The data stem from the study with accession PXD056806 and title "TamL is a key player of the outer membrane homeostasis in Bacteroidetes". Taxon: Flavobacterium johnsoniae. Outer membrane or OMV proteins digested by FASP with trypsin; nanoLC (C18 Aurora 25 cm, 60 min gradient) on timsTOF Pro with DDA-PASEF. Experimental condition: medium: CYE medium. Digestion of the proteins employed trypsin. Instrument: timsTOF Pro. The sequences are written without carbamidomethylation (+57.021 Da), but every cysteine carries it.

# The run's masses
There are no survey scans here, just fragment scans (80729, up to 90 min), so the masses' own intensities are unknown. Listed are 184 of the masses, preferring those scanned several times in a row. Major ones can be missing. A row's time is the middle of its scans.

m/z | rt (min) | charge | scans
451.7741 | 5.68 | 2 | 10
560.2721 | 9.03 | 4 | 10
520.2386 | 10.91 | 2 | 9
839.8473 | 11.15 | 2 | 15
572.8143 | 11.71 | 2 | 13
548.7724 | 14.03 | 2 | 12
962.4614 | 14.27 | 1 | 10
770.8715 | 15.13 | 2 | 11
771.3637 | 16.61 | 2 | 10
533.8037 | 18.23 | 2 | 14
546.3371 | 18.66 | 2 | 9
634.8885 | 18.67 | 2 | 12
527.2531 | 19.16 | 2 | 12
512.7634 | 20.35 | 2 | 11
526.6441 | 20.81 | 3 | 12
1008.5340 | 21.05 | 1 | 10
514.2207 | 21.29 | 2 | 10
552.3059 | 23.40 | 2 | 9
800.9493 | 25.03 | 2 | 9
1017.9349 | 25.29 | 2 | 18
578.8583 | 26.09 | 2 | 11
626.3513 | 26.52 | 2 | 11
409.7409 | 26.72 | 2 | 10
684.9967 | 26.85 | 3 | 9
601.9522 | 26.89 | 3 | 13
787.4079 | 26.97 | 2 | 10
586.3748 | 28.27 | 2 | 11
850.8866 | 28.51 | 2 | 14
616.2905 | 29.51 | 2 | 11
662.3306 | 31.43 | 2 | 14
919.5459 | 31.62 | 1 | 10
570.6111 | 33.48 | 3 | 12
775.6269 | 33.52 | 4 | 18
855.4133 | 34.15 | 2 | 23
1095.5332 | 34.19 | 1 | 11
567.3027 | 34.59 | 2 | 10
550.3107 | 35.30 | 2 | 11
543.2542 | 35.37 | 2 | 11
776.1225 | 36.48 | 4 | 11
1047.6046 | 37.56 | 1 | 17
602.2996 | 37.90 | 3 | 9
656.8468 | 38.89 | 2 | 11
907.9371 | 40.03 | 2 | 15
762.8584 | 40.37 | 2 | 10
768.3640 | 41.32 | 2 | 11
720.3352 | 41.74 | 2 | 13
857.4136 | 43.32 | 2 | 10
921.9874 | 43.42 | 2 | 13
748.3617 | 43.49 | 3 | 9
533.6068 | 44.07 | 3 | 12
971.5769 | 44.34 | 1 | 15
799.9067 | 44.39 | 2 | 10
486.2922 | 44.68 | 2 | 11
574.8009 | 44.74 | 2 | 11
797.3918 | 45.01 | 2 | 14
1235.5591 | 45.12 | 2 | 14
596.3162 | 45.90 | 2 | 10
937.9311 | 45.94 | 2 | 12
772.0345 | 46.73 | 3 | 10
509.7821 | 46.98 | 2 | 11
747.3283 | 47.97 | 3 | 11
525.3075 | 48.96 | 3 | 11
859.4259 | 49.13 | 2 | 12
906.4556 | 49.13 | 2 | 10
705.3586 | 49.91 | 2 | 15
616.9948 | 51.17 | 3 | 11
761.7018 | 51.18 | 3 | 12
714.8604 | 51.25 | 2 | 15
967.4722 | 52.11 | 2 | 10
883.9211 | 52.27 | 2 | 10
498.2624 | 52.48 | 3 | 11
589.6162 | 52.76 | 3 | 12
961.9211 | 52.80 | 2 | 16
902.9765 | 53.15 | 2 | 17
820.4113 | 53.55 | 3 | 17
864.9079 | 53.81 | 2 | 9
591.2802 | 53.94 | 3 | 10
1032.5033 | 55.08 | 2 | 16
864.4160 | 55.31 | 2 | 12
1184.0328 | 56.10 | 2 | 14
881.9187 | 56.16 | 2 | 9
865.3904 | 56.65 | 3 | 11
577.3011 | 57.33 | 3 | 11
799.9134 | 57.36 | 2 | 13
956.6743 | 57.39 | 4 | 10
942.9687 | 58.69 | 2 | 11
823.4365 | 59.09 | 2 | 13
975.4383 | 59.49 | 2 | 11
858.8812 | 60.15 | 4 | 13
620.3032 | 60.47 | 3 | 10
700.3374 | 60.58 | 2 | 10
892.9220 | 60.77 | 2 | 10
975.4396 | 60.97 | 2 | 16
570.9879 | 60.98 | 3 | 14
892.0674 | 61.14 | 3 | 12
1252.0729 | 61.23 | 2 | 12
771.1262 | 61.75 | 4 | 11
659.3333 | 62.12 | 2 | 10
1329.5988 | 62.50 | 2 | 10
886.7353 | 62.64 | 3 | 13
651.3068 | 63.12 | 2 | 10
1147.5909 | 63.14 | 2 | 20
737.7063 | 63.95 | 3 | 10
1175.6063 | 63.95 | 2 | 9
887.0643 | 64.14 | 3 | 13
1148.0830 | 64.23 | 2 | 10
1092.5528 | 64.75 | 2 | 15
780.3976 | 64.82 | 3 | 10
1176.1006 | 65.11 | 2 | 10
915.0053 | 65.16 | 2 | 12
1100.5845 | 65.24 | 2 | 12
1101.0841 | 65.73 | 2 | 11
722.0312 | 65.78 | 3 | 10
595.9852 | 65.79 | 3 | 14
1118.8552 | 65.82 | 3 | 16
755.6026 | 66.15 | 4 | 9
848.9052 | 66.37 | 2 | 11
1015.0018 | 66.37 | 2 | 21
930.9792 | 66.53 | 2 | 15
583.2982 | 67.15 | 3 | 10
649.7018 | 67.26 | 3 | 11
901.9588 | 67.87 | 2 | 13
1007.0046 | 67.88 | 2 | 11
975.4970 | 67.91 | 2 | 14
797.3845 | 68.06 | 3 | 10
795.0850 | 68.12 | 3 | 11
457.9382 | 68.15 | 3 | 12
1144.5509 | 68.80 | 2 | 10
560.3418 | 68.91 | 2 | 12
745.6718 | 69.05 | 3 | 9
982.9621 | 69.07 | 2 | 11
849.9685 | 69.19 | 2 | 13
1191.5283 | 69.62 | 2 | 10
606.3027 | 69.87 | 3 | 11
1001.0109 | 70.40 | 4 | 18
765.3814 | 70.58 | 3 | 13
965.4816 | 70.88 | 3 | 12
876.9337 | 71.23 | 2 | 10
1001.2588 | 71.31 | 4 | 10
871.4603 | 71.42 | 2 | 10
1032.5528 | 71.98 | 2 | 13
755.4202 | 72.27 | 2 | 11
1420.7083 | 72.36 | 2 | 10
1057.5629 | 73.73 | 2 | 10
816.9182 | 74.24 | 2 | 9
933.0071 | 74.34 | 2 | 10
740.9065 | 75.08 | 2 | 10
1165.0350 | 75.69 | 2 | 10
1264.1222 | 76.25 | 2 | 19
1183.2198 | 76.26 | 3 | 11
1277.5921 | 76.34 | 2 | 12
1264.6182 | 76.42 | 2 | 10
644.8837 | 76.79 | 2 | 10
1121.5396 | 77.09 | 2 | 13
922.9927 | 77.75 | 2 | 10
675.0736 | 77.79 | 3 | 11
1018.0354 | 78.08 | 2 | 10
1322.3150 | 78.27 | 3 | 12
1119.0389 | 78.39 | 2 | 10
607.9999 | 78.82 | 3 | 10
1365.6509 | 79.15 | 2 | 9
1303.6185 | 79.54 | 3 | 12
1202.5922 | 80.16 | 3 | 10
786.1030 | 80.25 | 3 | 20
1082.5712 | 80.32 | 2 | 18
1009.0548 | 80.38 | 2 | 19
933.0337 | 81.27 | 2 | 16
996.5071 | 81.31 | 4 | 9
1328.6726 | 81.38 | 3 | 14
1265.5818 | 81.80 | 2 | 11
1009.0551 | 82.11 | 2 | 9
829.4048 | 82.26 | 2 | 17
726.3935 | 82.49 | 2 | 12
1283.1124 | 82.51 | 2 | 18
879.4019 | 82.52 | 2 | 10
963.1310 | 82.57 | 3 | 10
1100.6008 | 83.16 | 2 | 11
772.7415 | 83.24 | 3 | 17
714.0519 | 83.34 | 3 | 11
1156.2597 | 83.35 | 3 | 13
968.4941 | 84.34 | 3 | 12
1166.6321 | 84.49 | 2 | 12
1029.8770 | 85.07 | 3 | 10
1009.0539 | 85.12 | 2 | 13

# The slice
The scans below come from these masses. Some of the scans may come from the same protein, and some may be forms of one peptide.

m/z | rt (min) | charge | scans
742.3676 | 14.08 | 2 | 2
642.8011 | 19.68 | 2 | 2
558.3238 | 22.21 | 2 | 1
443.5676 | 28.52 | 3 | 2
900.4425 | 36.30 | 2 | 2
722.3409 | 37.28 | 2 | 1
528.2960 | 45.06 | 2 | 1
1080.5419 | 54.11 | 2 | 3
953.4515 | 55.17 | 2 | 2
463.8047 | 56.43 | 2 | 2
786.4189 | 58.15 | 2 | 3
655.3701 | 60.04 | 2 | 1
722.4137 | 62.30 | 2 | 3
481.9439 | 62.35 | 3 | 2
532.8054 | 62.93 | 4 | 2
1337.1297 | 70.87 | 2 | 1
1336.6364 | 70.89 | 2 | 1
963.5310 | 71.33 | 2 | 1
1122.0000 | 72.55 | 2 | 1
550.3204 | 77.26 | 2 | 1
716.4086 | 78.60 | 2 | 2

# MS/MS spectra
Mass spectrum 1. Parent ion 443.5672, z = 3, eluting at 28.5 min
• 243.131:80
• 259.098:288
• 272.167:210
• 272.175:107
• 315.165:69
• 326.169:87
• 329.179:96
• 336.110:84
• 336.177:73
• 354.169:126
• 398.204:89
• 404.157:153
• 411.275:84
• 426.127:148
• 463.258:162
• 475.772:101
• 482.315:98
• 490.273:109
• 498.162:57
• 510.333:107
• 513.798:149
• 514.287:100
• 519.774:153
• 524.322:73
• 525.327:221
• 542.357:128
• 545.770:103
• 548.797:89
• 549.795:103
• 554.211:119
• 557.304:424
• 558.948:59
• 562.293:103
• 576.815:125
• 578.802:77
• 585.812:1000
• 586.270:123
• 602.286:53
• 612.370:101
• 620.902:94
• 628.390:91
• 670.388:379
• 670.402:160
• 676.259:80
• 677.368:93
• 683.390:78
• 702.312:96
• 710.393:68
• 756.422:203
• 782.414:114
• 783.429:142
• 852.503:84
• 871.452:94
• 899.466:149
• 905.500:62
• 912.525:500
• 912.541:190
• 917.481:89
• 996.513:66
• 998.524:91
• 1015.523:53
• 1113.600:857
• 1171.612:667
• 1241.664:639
Proposed peptide: SAGSNLEELRPR (almost certain)
Marked peaks: y2 = 272.175; int SNL = 315.165; y8^2+ = 513.798; y4-NH3 = 524.322; y9-NH3^2+ = 548.797; y9^2+ = 557.304; y10-H2O^2+ = 576.815; y10^2+ = 585.812; y5 = 670.402; y6-NH3 = 782.414; y7 = 912.525; y9 = 1113.600; y11 = 1241.664

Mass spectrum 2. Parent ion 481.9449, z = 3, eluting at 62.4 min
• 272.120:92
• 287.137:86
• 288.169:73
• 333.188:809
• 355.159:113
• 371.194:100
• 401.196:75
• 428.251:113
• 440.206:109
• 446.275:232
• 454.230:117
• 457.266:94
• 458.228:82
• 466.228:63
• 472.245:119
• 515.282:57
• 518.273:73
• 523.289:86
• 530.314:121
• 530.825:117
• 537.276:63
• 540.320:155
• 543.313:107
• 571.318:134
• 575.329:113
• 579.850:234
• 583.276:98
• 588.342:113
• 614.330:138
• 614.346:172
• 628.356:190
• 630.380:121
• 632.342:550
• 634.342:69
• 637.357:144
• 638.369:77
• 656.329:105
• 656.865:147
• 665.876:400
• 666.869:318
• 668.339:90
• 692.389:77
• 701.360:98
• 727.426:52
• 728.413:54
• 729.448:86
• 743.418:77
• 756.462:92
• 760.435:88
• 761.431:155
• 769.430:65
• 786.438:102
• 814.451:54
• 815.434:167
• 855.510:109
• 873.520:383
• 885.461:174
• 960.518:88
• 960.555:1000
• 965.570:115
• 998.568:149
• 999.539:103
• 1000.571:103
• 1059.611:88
Proposed peptide: IGDVVSLKGEIWK (almost certain)
Marked peaks: y4^2+ = 288.169; y2 = 333.188; int GDVV = 371.194; y7-H2O^2+ = 428.251; y3 = 446.275; y9^2+ = 530.314; a6 = 543.313; b6 = 571.318; y4 = 575.329; y10^2+ = 579.850; y5-H2O = 614.330; y11-H2O^2+ = 628.356; y5 = 632.342; y11^2+ = 637.357; y12-H2O^2+ = 656.865; y12^2+ = 665.876; y6-NH3 = 743.418; y6 = 760.435; y7-H2O = 855.510; y7 = 873.520; y8 = 960.555; b10 = 998.568; y9 = 1059.611

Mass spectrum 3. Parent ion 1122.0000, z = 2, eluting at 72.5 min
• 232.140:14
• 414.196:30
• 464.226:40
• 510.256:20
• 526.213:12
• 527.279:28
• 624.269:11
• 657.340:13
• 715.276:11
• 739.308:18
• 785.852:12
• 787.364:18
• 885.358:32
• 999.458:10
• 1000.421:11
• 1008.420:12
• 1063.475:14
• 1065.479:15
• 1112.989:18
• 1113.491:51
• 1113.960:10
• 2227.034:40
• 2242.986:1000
Proposed peptide: INADIEMGGTDQLFNCTMGR (highly likely)
Marked peaks: y2 = 232.140; b4 = 414.196; y4 = 464.226; b5-NH3 = 510.256; b5 = 527.279; b7 = 787.364; y7 = 885.358; y18^2+ = 1008.420; parent-H2O^2+ = 1112.989; parent-NH3^2+ = 1113.491; parent = 2242.986

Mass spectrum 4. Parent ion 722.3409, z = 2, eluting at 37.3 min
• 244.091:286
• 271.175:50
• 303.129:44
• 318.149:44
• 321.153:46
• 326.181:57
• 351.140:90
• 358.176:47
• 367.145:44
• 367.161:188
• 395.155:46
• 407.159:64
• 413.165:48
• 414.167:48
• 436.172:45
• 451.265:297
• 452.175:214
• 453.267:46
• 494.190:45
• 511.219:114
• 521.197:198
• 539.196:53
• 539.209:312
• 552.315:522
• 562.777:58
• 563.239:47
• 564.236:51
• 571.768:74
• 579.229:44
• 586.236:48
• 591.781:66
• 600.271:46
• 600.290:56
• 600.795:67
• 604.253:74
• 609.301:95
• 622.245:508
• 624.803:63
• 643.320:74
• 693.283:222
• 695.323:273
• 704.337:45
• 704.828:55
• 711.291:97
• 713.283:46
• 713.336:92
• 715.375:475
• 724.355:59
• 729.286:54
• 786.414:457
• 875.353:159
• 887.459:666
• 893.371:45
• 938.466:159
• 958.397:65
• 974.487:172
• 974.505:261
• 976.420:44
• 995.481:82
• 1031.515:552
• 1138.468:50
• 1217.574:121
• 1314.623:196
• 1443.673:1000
Proposed peptide: EPGEGSTAYTYIR (almost certain)
Marked peaks: int GEG = 244.091; y2-NH3 = 271.175; b4-H2O = 395.155; b4 = 413.165; y3 = 451.265; b5-H2O = 452.175; b6-H2O = 539.209; y4 = 552.315; y10-H2O^2+ = 571.768; y11-H2O^2+ = 600.290; y11-H2O^2+ isotope = 600.795; y11^2+ = 609.301; b8-H2O = 711.291; parent-H2O^2+ = 713.336; y5 = 715.375; y6 = 786.414; y7 = 887.459; y8 = 974.487; y9 = 1031.515; b11-H2O = 1138.468; y11 = 1217.574; y12 = 1314.623; parent = 1443.673

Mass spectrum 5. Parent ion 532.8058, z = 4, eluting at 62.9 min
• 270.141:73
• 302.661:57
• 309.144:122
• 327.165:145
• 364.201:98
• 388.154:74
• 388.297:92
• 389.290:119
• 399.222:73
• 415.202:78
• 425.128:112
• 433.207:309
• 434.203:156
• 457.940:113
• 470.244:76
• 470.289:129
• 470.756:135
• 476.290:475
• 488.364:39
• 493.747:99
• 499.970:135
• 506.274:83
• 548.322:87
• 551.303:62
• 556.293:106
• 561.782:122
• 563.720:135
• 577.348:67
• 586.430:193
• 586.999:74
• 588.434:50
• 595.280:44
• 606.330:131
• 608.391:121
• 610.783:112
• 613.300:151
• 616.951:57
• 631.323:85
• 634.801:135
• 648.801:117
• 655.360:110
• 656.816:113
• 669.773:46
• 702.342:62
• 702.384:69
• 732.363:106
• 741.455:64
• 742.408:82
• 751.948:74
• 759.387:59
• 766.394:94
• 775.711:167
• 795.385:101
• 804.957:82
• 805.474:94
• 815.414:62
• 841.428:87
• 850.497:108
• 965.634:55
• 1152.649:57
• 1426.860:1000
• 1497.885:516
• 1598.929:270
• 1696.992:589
Proposed peptide: LGFDPTAPDLHLGHAVVLKK (highly likely)
Marked peaks: y3 = 388.297; b4-H2O = 415.202; b4 = 433.207; y13^3+ = 476.290; y14^3+ = 499.970; y5 = 586.430; b6-H2O = 613.300; b7 = 702.342; y13 = 1426.860; y14 = 1497.885; y15 = 1598.929

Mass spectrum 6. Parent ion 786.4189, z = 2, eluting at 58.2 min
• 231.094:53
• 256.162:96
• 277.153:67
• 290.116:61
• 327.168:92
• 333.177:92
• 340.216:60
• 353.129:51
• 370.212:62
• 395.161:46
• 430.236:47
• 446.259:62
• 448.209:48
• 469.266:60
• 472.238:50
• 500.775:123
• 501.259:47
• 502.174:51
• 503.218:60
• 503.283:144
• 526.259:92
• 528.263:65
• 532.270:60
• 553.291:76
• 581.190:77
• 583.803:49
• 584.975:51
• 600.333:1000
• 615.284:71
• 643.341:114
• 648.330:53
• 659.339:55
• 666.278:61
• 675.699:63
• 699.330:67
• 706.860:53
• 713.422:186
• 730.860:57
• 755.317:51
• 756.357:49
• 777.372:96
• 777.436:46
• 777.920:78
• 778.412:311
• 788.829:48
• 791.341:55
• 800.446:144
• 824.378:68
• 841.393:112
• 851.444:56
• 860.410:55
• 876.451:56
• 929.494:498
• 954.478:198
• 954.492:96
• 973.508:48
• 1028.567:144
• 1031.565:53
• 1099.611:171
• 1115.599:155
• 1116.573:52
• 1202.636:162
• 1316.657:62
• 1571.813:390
Proposed peptide: AALNSSVESIPGIGEK (almost certain)
Marked peaks: b3 = 256.162; y3 = 333.177; b4 = 370.212; y4 = 446.259; y5 = 503.283; b6-H2O = 526.259; y6 = 600.333; b7 = 643.341; y14-NH3^2+ = 706.860; y7 = 713.422; y8 = 800.446; b9-H2O = 841.393; y9 = 929.494; b10-H2O = 954.492; y10 = 1028.567; y11 = 1115.599; y12 = 1202.636; y13 = 1316.657

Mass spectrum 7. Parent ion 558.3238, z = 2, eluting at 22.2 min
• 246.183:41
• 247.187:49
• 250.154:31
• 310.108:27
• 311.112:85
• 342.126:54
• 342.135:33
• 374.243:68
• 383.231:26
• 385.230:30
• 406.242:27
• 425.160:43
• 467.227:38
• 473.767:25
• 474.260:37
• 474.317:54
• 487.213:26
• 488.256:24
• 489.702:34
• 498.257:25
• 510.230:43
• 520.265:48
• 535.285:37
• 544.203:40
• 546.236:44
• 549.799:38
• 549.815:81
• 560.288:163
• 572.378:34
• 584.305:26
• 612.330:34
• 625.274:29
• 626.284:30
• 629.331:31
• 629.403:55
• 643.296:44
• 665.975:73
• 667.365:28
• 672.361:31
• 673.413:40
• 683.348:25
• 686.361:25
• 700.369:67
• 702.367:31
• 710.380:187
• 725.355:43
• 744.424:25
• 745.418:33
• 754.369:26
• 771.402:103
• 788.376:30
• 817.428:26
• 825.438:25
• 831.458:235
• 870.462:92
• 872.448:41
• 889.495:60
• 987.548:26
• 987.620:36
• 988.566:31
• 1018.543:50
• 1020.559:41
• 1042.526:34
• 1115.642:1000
Proposed peptide: KGVSDAAAAVVK (almost certain)
Marked peaks: y2 = 246.183; parent-NH3^2+ = 549.815; b7 = 629.331; y7 = 629.403; b8-NH3 = 683.348; b8 = 700.369; y8 = 744.424; b9-NH3 = 754.369; b9 = 771.402; y9 = 831.458; b10 = 870.462; y11 = 987.548; parent = 1115.642

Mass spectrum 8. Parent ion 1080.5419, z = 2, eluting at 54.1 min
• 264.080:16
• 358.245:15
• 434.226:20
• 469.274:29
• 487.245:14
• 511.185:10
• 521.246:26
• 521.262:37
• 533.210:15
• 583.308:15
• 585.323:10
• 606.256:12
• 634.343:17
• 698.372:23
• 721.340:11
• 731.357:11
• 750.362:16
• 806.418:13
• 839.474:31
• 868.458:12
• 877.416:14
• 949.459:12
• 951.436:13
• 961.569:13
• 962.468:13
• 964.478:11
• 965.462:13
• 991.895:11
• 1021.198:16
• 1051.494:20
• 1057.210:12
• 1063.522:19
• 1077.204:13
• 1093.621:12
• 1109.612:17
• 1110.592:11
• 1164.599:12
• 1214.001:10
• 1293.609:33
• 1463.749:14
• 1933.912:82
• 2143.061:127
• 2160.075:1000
Proposed peptide: LINQNNGIEISSQDLSTGEK (highly likely)
Marked peaks: y4 = 434.226; b4 = 469.274; y5 = 521.262; y6 = 634.343; y7-H2O = 731.357; y8 = 877.416; y10 = 1051.494; b10 = 1109.612; y12 = 1293.609; y14 = 1463.749; y18 = 1933.912; parent = 2160.075

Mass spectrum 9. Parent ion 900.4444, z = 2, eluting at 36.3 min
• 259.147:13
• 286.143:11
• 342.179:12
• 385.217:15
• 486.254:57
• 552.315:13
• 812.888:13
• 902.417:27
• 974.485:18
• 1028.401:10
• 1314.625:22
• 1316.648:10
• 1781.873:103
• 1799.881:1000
Against scan 4, this peptide measures about 356.21 Da heavier. Shared peaks include scan 4's y4, y8 and y12.
Proposed peptide: EVKEPGEGSTAYTYIR (about even)
Marked peaks: b4 = 486.254; y4 = 552.315; y8 = 974.485; y12 = 1314.625; parent = 1799.881

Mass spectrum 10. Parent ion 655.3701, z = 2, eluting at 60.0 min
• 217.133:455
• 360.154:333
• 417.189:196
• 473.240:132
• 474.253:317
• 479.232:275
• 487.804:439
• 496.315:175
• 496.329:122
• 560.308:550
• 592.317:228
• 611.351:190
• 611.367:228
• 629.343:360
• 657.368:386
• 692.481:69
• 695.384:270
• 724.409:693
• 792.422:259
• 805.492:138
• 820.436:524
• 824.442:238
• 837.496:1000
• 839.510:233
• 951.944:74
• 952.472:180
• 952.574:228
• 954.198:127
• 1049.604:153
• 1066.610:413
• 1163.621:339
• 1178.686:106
Proposed peptide: MIDILNNHIVK (almost certain)
Marked peaks: a2 = 217.133; b3 = 360.154; b4 = 473.240; int LNNH = 479.232; y4 = 496.329; y6 = 724.409; y7 = 837.496; b10 = 1163.621; y10 = 1178.686

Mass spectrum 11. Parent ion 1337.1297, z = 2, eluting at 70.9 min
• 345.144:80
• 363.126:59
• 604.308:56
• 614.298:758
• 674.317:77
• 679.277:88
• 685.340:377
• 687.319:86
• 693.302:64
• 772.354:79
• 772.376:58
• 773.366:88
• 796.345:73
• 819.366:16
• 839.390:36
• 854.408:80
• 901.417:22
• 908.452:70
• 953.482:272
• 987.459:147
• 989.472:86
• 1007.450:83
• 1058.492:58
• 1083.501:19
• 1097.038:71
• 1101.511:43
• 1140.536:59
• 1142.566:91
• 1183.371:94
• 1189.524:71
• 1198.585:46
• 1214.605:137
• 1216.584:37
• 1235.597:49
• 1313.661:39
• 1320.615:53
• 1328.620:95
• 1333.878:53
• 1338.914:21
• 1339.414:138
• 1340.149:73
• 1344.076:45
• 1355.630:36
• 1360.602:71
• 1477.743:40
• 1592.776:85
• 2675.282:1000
Proposed peptide: none found

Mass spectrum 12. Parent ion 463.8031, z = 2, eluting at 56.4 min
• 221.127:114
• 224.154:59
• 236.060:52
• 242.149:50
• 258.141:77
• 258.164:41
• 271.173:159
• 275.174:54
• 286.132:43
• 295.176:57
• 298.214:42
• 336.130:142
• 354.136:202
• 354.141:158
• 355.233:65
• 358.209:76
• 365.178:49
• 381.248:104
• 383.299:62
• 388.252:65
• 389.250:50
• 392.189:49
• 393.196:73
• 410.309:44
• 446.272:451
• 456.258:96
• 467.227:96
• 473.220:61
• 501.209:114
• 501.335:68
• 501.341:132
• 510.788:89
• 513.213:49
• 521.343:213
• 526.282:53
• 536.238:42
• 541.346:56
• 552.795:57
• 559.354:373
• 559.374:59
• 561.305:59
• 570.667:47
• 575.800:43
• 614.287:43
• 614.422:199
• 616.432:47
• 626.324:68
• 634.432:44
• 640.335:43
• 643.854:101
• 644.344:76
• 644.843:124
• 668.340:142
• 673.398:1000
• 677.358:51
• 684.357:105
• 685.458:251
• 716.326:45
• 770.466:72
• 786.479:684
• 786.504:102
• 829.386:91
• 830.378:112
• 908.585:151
Proposed peptide: QLALLIQK (almost certain)
Marked peaks: b2 = 242.149; y2-NH3 = 258.141; y2 = 275.174; b3-H2O = 295.176; y3 = 388.252; y4 = 501.341; b5-H2O = 521.343; y5 = 614.422; b6-H2O = 634.432; y6 = 685.458
Probable co-eluting peptide: TFTDHINIASIR (3+), giving y4 = 446.272; y5 = 559.354; y6 = 673.398; y7 = 786.479; b7 = 829.386

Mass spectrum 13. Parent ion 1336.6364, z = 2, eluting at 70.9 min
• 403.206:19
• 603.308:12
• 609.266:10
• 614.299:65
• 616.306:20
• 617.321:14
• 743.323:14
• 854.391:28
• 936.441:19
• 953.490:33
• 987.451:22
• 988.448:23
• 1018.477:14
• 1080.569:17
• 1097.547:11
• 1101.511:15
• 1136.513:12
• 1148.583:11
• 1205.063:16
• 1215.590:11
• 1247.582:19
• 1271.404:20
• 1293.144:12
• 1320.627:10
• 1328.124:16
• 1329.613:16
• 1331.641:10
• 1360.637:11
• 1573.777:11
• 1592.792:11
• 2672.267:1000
Proposed peptide: TYNTFNLVEGGYVINSQSAPNNNR (highly likely)
Marked peaks: y3 = 403.206; b5-H2O = 609.266; y5 = 614.299; b7 = 854.391; b8-NH3 = 936.441; b8 = 953.490; y9 = 987.451; y9 isotope = 988.448; y10 = 1101.511; parent-NH3^2+ = 1328.124; parent = 2672.267

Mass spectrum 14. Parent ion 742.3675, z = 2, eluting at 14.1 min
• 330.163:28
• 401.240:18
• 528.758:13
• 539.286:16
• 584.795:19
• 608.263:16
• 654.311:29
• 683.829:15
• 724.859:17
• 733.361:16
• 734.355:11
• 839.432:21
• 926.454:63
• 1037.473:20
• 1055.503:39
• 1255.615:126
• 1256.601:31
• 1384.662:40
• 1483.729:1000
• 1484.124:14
Proposed peptide: VESIESGKDGYTAK (almost certain)
Marked peaks: y5 = 539.286; y11^2+ = 584.795; y6 = 654.311; y13-H2O^2+ = 683.829; parent-H2O^2+ = 733.361; y8 = 839.432; y9 = 926.454; y10-H2O = 1037.473; y10 = 1055.503; y12 = 1255.615; y13 = 1384.662; parent = 1483.729

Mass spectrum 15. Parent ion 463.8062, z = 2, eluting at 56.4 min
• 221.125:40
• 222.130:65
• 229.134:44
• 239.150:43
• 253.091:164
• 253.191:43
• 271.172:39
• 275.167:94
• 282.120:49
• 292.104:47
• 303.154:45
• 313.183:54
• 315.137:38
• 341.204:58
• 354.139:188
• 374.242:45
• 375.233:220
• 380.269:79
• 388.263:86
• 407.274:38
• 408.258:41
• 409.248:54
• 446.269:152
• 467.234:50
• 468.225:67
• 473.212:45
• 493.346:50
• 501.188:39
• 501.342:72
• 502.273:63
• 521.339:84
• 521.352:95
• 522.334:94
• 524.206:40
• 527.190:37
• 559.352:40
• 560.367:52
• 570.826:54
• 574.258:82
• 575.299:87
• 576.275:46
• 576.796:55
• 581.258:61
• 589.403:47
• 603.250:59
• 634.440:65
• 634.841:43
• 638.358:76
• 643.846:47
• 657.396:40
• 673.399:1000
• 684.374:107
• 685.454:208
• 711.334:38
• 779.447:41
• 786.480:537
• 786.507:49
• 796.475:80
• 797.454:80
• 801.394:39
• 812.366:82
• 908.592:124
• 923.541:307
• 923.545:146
The same precursor as scan 12 and at about the same time. Recurring here: scan 12's y2, y4 and y6.
Proposed peptide: QLALLIQK (highly likely)
Marked peaks: y2 = 275.167; b3 = 313.183; b4-H2O = 408.258; b4-NH3 = 409.248; y4 = 501.342; b5-H2O = 521.339; b5-NH3 = 522.334; b6-H2O = 634.440; y6 = 685.454
Probable co-eluting peptide: TFTDHINIASIR (3+), giving y3 = 375.233; y4 = 446.269; y5 = 559.352; y6 = 673.399; y7 = 786.480; y8 = 923.541

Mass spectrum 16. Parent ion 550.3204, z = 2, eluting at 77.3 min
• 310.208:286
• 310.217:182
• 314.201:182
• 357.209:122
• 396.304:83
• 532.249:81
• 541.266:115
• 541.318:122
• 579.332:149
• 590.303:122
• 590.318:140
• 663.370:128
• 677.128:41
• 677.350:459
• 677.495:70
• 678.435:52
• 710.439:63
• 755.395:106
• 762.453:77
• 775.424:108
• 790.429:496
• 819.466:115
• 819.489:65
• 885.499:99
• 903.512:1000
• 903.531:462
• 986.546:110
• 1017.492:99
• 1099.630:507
Proposed peptide: PVLISSLENK (almost certain)
Marked peaks: b3 = 310.208; parent-H2O^2+ = 541.318; y5 = 590.318; y6 = 677.350; b7 = 710.439; y7 = 790.429; y8-H2O = 885.499; y8 = 903.512; parent = 1099.630

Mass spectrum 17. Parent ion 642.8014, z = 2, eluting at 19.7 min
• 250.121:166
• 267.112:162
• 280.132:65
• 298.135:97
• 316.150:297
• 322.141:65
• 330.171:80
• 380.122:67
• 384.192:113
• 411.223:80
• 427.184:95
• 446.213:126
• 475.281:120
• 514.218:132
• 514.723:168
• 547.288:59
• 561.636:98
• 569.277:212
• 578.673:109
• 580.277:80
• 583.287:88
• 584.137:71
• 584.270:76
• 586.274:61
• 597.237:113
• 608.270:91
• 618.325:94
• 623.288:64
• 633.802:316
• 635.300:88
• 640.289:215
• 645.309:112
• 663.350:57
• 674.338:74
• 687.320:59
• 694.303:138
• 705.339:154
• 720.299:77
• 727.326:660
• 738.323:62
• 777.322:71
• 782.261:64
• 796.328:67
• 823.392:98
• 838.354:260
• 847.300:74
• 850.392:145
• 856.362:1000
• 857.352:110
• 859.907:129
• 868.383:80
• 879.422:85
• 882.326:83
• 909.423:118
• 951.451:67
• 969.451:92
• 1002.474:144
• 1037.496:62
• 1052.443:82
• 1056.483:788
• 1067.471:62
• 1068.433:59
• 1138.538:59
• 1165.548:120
Relative to scan 14, the neutral mass is about 199.13 Da lighter. Moved by the same mass: scan 14's y8 to 640.289 (y6 here), y9 to 727.326 (y7 here), y10 to 856.362 (y8 here), y12 to 1056.483 (y10 here).
Proposed peptide: VESIESGKDGYT (almost certain)
Marked peaks: b3 = 316.150; y3-H2O = 322.141; b4-H2O = 411.223; y6 = 640.289; b6 = 645.309; y7 = 727.326; y8-H2O = 838.354; y8 = 856.362; y9 = 969.451; b10 = 1002.474; y10 = 1056.483

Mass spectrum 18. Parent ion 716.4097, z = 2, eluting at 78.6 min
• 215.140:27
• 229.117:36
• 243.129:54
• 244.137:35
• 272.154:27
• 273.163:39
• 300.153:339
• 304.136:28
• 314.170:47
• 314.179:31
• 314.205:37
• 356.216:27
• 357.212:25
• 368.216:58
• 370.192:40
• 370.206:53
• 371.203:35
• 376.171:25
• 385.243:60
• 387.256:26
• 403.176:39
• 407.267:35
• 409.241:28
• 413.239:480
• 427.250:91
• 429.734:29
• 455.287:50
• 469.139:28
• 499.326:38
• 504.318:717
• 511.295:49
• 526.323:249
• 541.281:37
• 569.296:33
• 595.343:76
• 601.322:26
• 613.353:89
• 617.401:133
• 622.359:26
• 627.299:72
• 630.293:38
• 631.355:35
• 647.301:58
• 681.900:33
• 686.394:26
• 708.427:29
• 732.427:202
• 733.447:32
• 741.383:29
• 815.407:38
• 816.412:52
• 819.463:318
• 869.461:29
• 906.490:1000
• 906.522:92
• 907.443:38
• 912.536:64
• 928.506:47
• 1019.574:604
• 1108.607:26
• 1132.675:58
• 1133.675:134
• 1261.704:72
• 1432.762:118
Proposed peptide: AVELLSSDIPFLK (almost certain)
Marked peaks: int VE = 229.117; b3 = 300.153; int LLS = 314.205; int ELL = 356.216; a4 = 385.243; y3 = 407.267; b4 = 413.239; int VELL = 455.287; y4 = 504.318; b5 = 526.323; b6-H2O = 595.343; b6 = 613.353; y5 = 617.401; y11^2+ = 631.355; y6 = 732.427; b8 = 815.407; y7 = 819.463; y8 = 906.490; b9 = 928.506; y9 = 1019.574; y11 = 1261.704

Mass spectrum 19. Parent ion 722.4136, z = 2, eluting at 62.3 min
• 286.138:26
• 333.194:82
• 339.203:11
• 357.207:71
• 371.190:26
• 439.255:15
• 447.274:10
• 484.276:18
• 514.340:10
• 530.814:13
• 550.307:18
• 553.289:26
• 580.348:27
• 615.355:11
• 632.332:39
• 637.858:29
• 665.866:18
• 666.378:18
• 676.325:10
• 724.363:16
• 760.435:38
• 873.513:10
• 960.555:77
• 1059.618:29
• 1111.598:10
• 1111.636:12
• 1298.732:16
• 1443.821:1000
Same neutral mass as scan 2, in a different charge state and at about the same time. Shared peaks include scan 2's y2, y5, y6, y7, y8, y9 and y12^2+.
Proposed peptide: IGDVVSLKGEIWK (almost certain)
Marked peaks: b3 = 286.138; y2 = 333.194; int GDVV = 371.190; b5 = 484.276; b6-H2O = 553.289; y5 = 632.332; y12^2+ = 665.866; b7-H2O = 666.378; y6 = 760.435; y7 = 873.513; y8 = 960.555; y9 = 1059.618; b11 = 1111.636; parent = 1443.821

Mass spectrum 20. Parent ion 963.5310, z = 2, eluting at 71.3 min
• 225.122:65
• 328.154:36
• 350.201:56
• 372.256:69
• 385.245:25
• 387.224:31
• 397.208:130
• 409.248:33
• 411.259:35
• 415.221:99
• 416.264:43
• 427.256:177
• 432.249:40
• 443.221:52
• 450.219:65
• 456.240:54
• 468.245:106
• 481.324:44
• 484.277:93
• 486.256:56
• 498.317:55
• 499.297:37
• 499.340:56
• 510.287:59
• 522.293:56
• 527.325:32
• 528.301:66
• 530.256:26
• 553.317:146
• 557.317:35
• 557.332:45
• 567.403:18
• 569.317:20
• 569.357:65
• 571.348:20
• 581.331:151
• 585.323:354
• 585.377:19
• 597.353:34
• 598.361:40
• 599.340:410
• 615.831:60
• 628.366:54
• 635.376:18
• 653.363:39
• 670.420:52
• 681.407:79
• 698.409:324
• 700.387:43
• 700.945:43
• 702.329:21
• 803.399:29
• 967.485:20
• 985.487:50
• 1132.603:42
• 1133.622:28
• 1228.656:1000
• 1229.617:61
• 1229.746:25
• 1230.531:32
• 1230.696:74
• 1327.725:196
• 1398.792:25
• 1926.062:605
Proposed peptide: IAELTAVPGIFDTPEKPK (highly likely)
Marked peaks: y3 = 372.256; int LTAV = 385.245; b4-H2O = 409.248; int AELT = 415.221; b4 = 427.256; y4-NH3 = 484.277; b5-H2O = 510.287; b5 = 528.301; a6 = 571.348; b6-H2O = 581.331; y5 = 598.361; b6 = 599.340; b7 = 698.409; y11 = 1228.656; y12 = 1327.725; parent = 1926.062

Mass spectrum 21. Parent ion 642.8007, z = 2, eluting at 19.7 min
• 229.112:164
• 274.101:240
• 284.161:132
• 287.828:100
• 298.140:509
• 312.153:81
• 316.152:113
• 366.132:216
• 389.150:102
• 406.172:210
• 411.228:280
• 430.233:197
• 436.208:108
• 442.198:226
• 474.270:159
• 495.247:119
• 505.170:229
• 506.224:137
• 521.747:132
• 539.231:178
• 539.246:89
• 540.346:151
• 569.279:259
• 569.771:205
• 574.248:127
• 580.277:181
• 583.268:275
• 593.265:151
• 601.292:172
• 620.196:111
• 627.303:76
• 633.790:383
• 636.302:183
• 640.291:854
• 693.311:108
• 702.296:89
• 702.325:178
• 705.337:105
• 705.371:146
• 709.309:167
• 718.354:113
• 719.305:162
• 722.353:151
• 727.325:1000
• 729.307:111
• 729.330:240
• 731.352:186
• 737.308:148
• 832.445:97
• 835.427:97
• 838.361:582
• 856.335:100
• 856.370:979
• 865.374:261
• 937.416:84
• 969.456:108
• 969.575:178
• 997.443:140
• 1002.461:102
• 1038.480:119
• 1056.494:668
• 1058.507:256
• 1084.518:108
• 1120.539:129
Same precursor as scan 17 and at about the same time. Shared peaks include that scan's b3, b10, y6, y7, y8, y9 and y10.
Proposed peptide: VESIESGKDGYT (almost certain)
Marked peaks: int ESG = 274.101; b3-H2O = 298.140; b3 = 316.152; b4-H2O = 411.228; y5 = 583.268; y11^2+ = 593.265; b6-H2O = 627.303; parent-H2O^2+ = 633.790; y6 = 640.291; b7 = 702.325; y7-H2O = 709.309; y7 = 727.325; y8-H2O = 838.361; y8 = 856.370; y9 = 969.456; b10 = 1002.461; y10-H2O = 1038.480; y10 = 1056.494

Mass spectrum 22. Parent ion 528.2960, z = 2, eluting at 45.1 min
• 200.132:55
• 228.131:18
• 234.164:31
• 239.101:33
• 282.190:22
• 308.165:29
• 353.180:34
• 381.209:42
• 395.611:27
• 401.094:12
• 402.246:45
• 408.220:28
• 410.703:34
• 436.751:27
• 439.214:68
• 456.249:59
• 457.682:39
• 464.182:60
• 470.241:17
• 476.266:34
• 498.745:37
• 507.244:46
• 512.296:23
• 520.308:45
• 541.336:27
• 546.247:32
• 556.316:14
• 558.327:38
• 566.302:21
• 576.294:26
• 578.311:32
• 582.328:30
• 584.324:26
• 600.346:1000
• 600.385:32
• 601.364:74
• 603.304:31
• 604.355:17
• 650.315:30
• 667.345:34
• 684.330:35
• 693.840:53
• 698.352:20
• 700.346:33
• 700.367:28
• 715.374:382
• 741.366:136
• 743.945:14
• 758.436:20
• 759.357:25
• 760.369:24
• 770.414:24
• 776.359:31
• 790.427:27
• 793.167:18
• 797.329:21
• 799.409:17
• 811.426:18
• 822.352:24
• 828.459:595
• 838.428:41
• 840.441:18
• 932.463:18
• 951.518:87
Proposed peptide: NILDPTINR (almost certain)
Marked peaks: y3 = 402.246; b4-NH3 = 439.214; b4 = 456.249; y5 = 600.346; y6-NH3 = 698.352; y6 = 715.374; y7-NH3 = 811.426; y7 = 828.459

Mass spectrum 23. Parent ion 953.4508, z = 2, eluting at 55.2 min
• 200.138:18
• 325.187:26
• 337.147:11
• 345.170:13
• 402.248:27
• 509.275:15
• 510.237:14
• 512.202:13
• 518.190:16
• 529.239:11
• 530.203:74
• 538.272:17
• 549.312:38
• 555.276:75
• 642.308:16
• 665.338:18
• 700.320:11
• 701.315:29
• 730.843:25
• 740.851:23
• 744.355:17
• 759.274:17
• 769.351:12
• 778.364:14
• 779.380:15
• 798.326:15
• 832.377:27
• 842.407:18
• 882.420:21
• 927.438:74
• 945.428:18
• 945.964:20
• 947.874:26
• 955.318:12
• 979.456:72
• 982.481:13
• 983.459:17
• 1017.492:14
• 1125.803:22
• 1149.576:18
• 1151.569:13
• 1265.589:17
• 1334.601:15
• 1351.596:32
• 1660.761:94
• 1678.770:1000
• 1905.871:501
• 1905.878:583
Proposed peptide: NIPTESDGLSNNDFINR (almost certain)
Marked peaks: a2 = 200.138; b3 = 325.187; y3 = 402.248; y9-NH3^2+ = 538.272; y4 = 549.312; b5 = 555.276; b6 = 642.308; b9 = 927.438; y8 = 979.456; y10 = 1149.576; y12-NH3 = 1334.601; y15-H2O = 1660.761; y15 = 1678.770

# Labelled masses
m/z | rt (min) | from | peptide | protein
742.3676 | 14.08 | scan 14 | VESIESGKDGYTAK | DUF3221 domain-containing protein (A0A1M5TA85)
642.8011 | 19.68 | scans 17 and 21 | VESIESGKDGYT | DUF3221 domain-containing protein (A0A1M5TA85)
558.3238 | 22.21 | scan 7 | KGVSDAAAAVVK | TonB-dependent receptor (A5FMJ2)
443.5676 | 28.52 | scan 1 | SAGSNLEELRPR | Chalcone isomerase-like (A0A1M7D2B4)
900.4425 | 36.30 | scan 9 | EVKEPGEGSTAYTYIR (uncertain) | Uncharacterized protein (A0A1M5JNG4), if the peptide is right
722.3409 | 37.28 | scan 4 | EPGEGSTAYTYIR | Uncharacterized protein (A0A1M5JNG4)
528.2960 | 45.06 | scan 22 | NILDPTINR | TonB-dependent receptor (A5FMJ2)
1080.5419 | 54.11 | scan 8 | LINQNNGIEISSQDLSTGEK | AAA ATPase (A5FA88)
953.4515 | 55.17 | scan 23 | NIPTESDGLSNNDFINR | AAA ATPase (A5FA88)
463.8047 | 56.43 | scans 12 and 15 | QLALLIQK | Transcriptional regulator, LacI family (A0A1M6QD13)
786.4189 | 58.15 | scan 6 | AALNSSVESIPGIGEK | uvrC
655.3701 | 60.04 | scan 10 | MIDILNNHIVK | AAA ATPase (A5FA88)
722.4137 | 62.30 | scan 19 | IGDVVSLKGEIWK | DUF3221 domain-containing protein (A0A1M5TA85)
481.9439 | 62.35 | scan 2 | IGDVVSLKGEIWK | DUF3221 domain-containing protein (A0A1M5TA85)
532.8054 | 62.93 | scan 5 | LGFDPTAPDLHLGHAVVLKK | Tyrosine--tRNA ligase (A5FEG7)
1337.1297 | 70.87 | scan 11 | no label | -
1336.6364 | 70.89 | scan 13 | TYNTFNLVEGGYVINSQSAPNNNR | TonB-dependent receptor (A5FMJ2)
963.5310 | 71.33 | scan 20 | IAELTAVPGIFDTPEKPK | pepT
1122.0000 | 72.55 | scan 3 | INADIEMGGTDQLFNCTMGR | Tyrosine--tRNA ligase (A5FEG7)
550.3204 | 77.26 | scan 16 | PVLISSLENK | Tyrosine--tRNA ligase (A5FEG7)
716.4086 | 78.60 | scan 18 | AVELLSSDIPFLK | AAA ATPase (A5FA88)

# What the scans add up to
- Scans 2, 14, 17, 19 and 21: 3 peptides of DUF3221 domain-containing protein (SAMN05444388_11147, A0A1M5TA85). These scans cover residues 35-48 and 77-89 of its 105 residues.
- Scans 3, 5 and 16: 3 peptides of Tyrosine--tRNA ligase (Fjoh_3386, A5FEG7). These scans cover residues 38-57, 180-199 and 327-336 of its 400 residues.
- Scans 7, 13 and 22: 3 peptides of TonB-dependent receptor (Fjoh_0545, A5FMJ2). These scans cover residues 148-159, 457-480 and 886-894 of its 922 residues.
- Scans 8, 10, 18 and 23: 4 peptides of AAA ATPase (Fjoh_4877, A5FA88). These scans cover residues 185-201, 239-258, 297-307 and 349-361 of its 591 residues.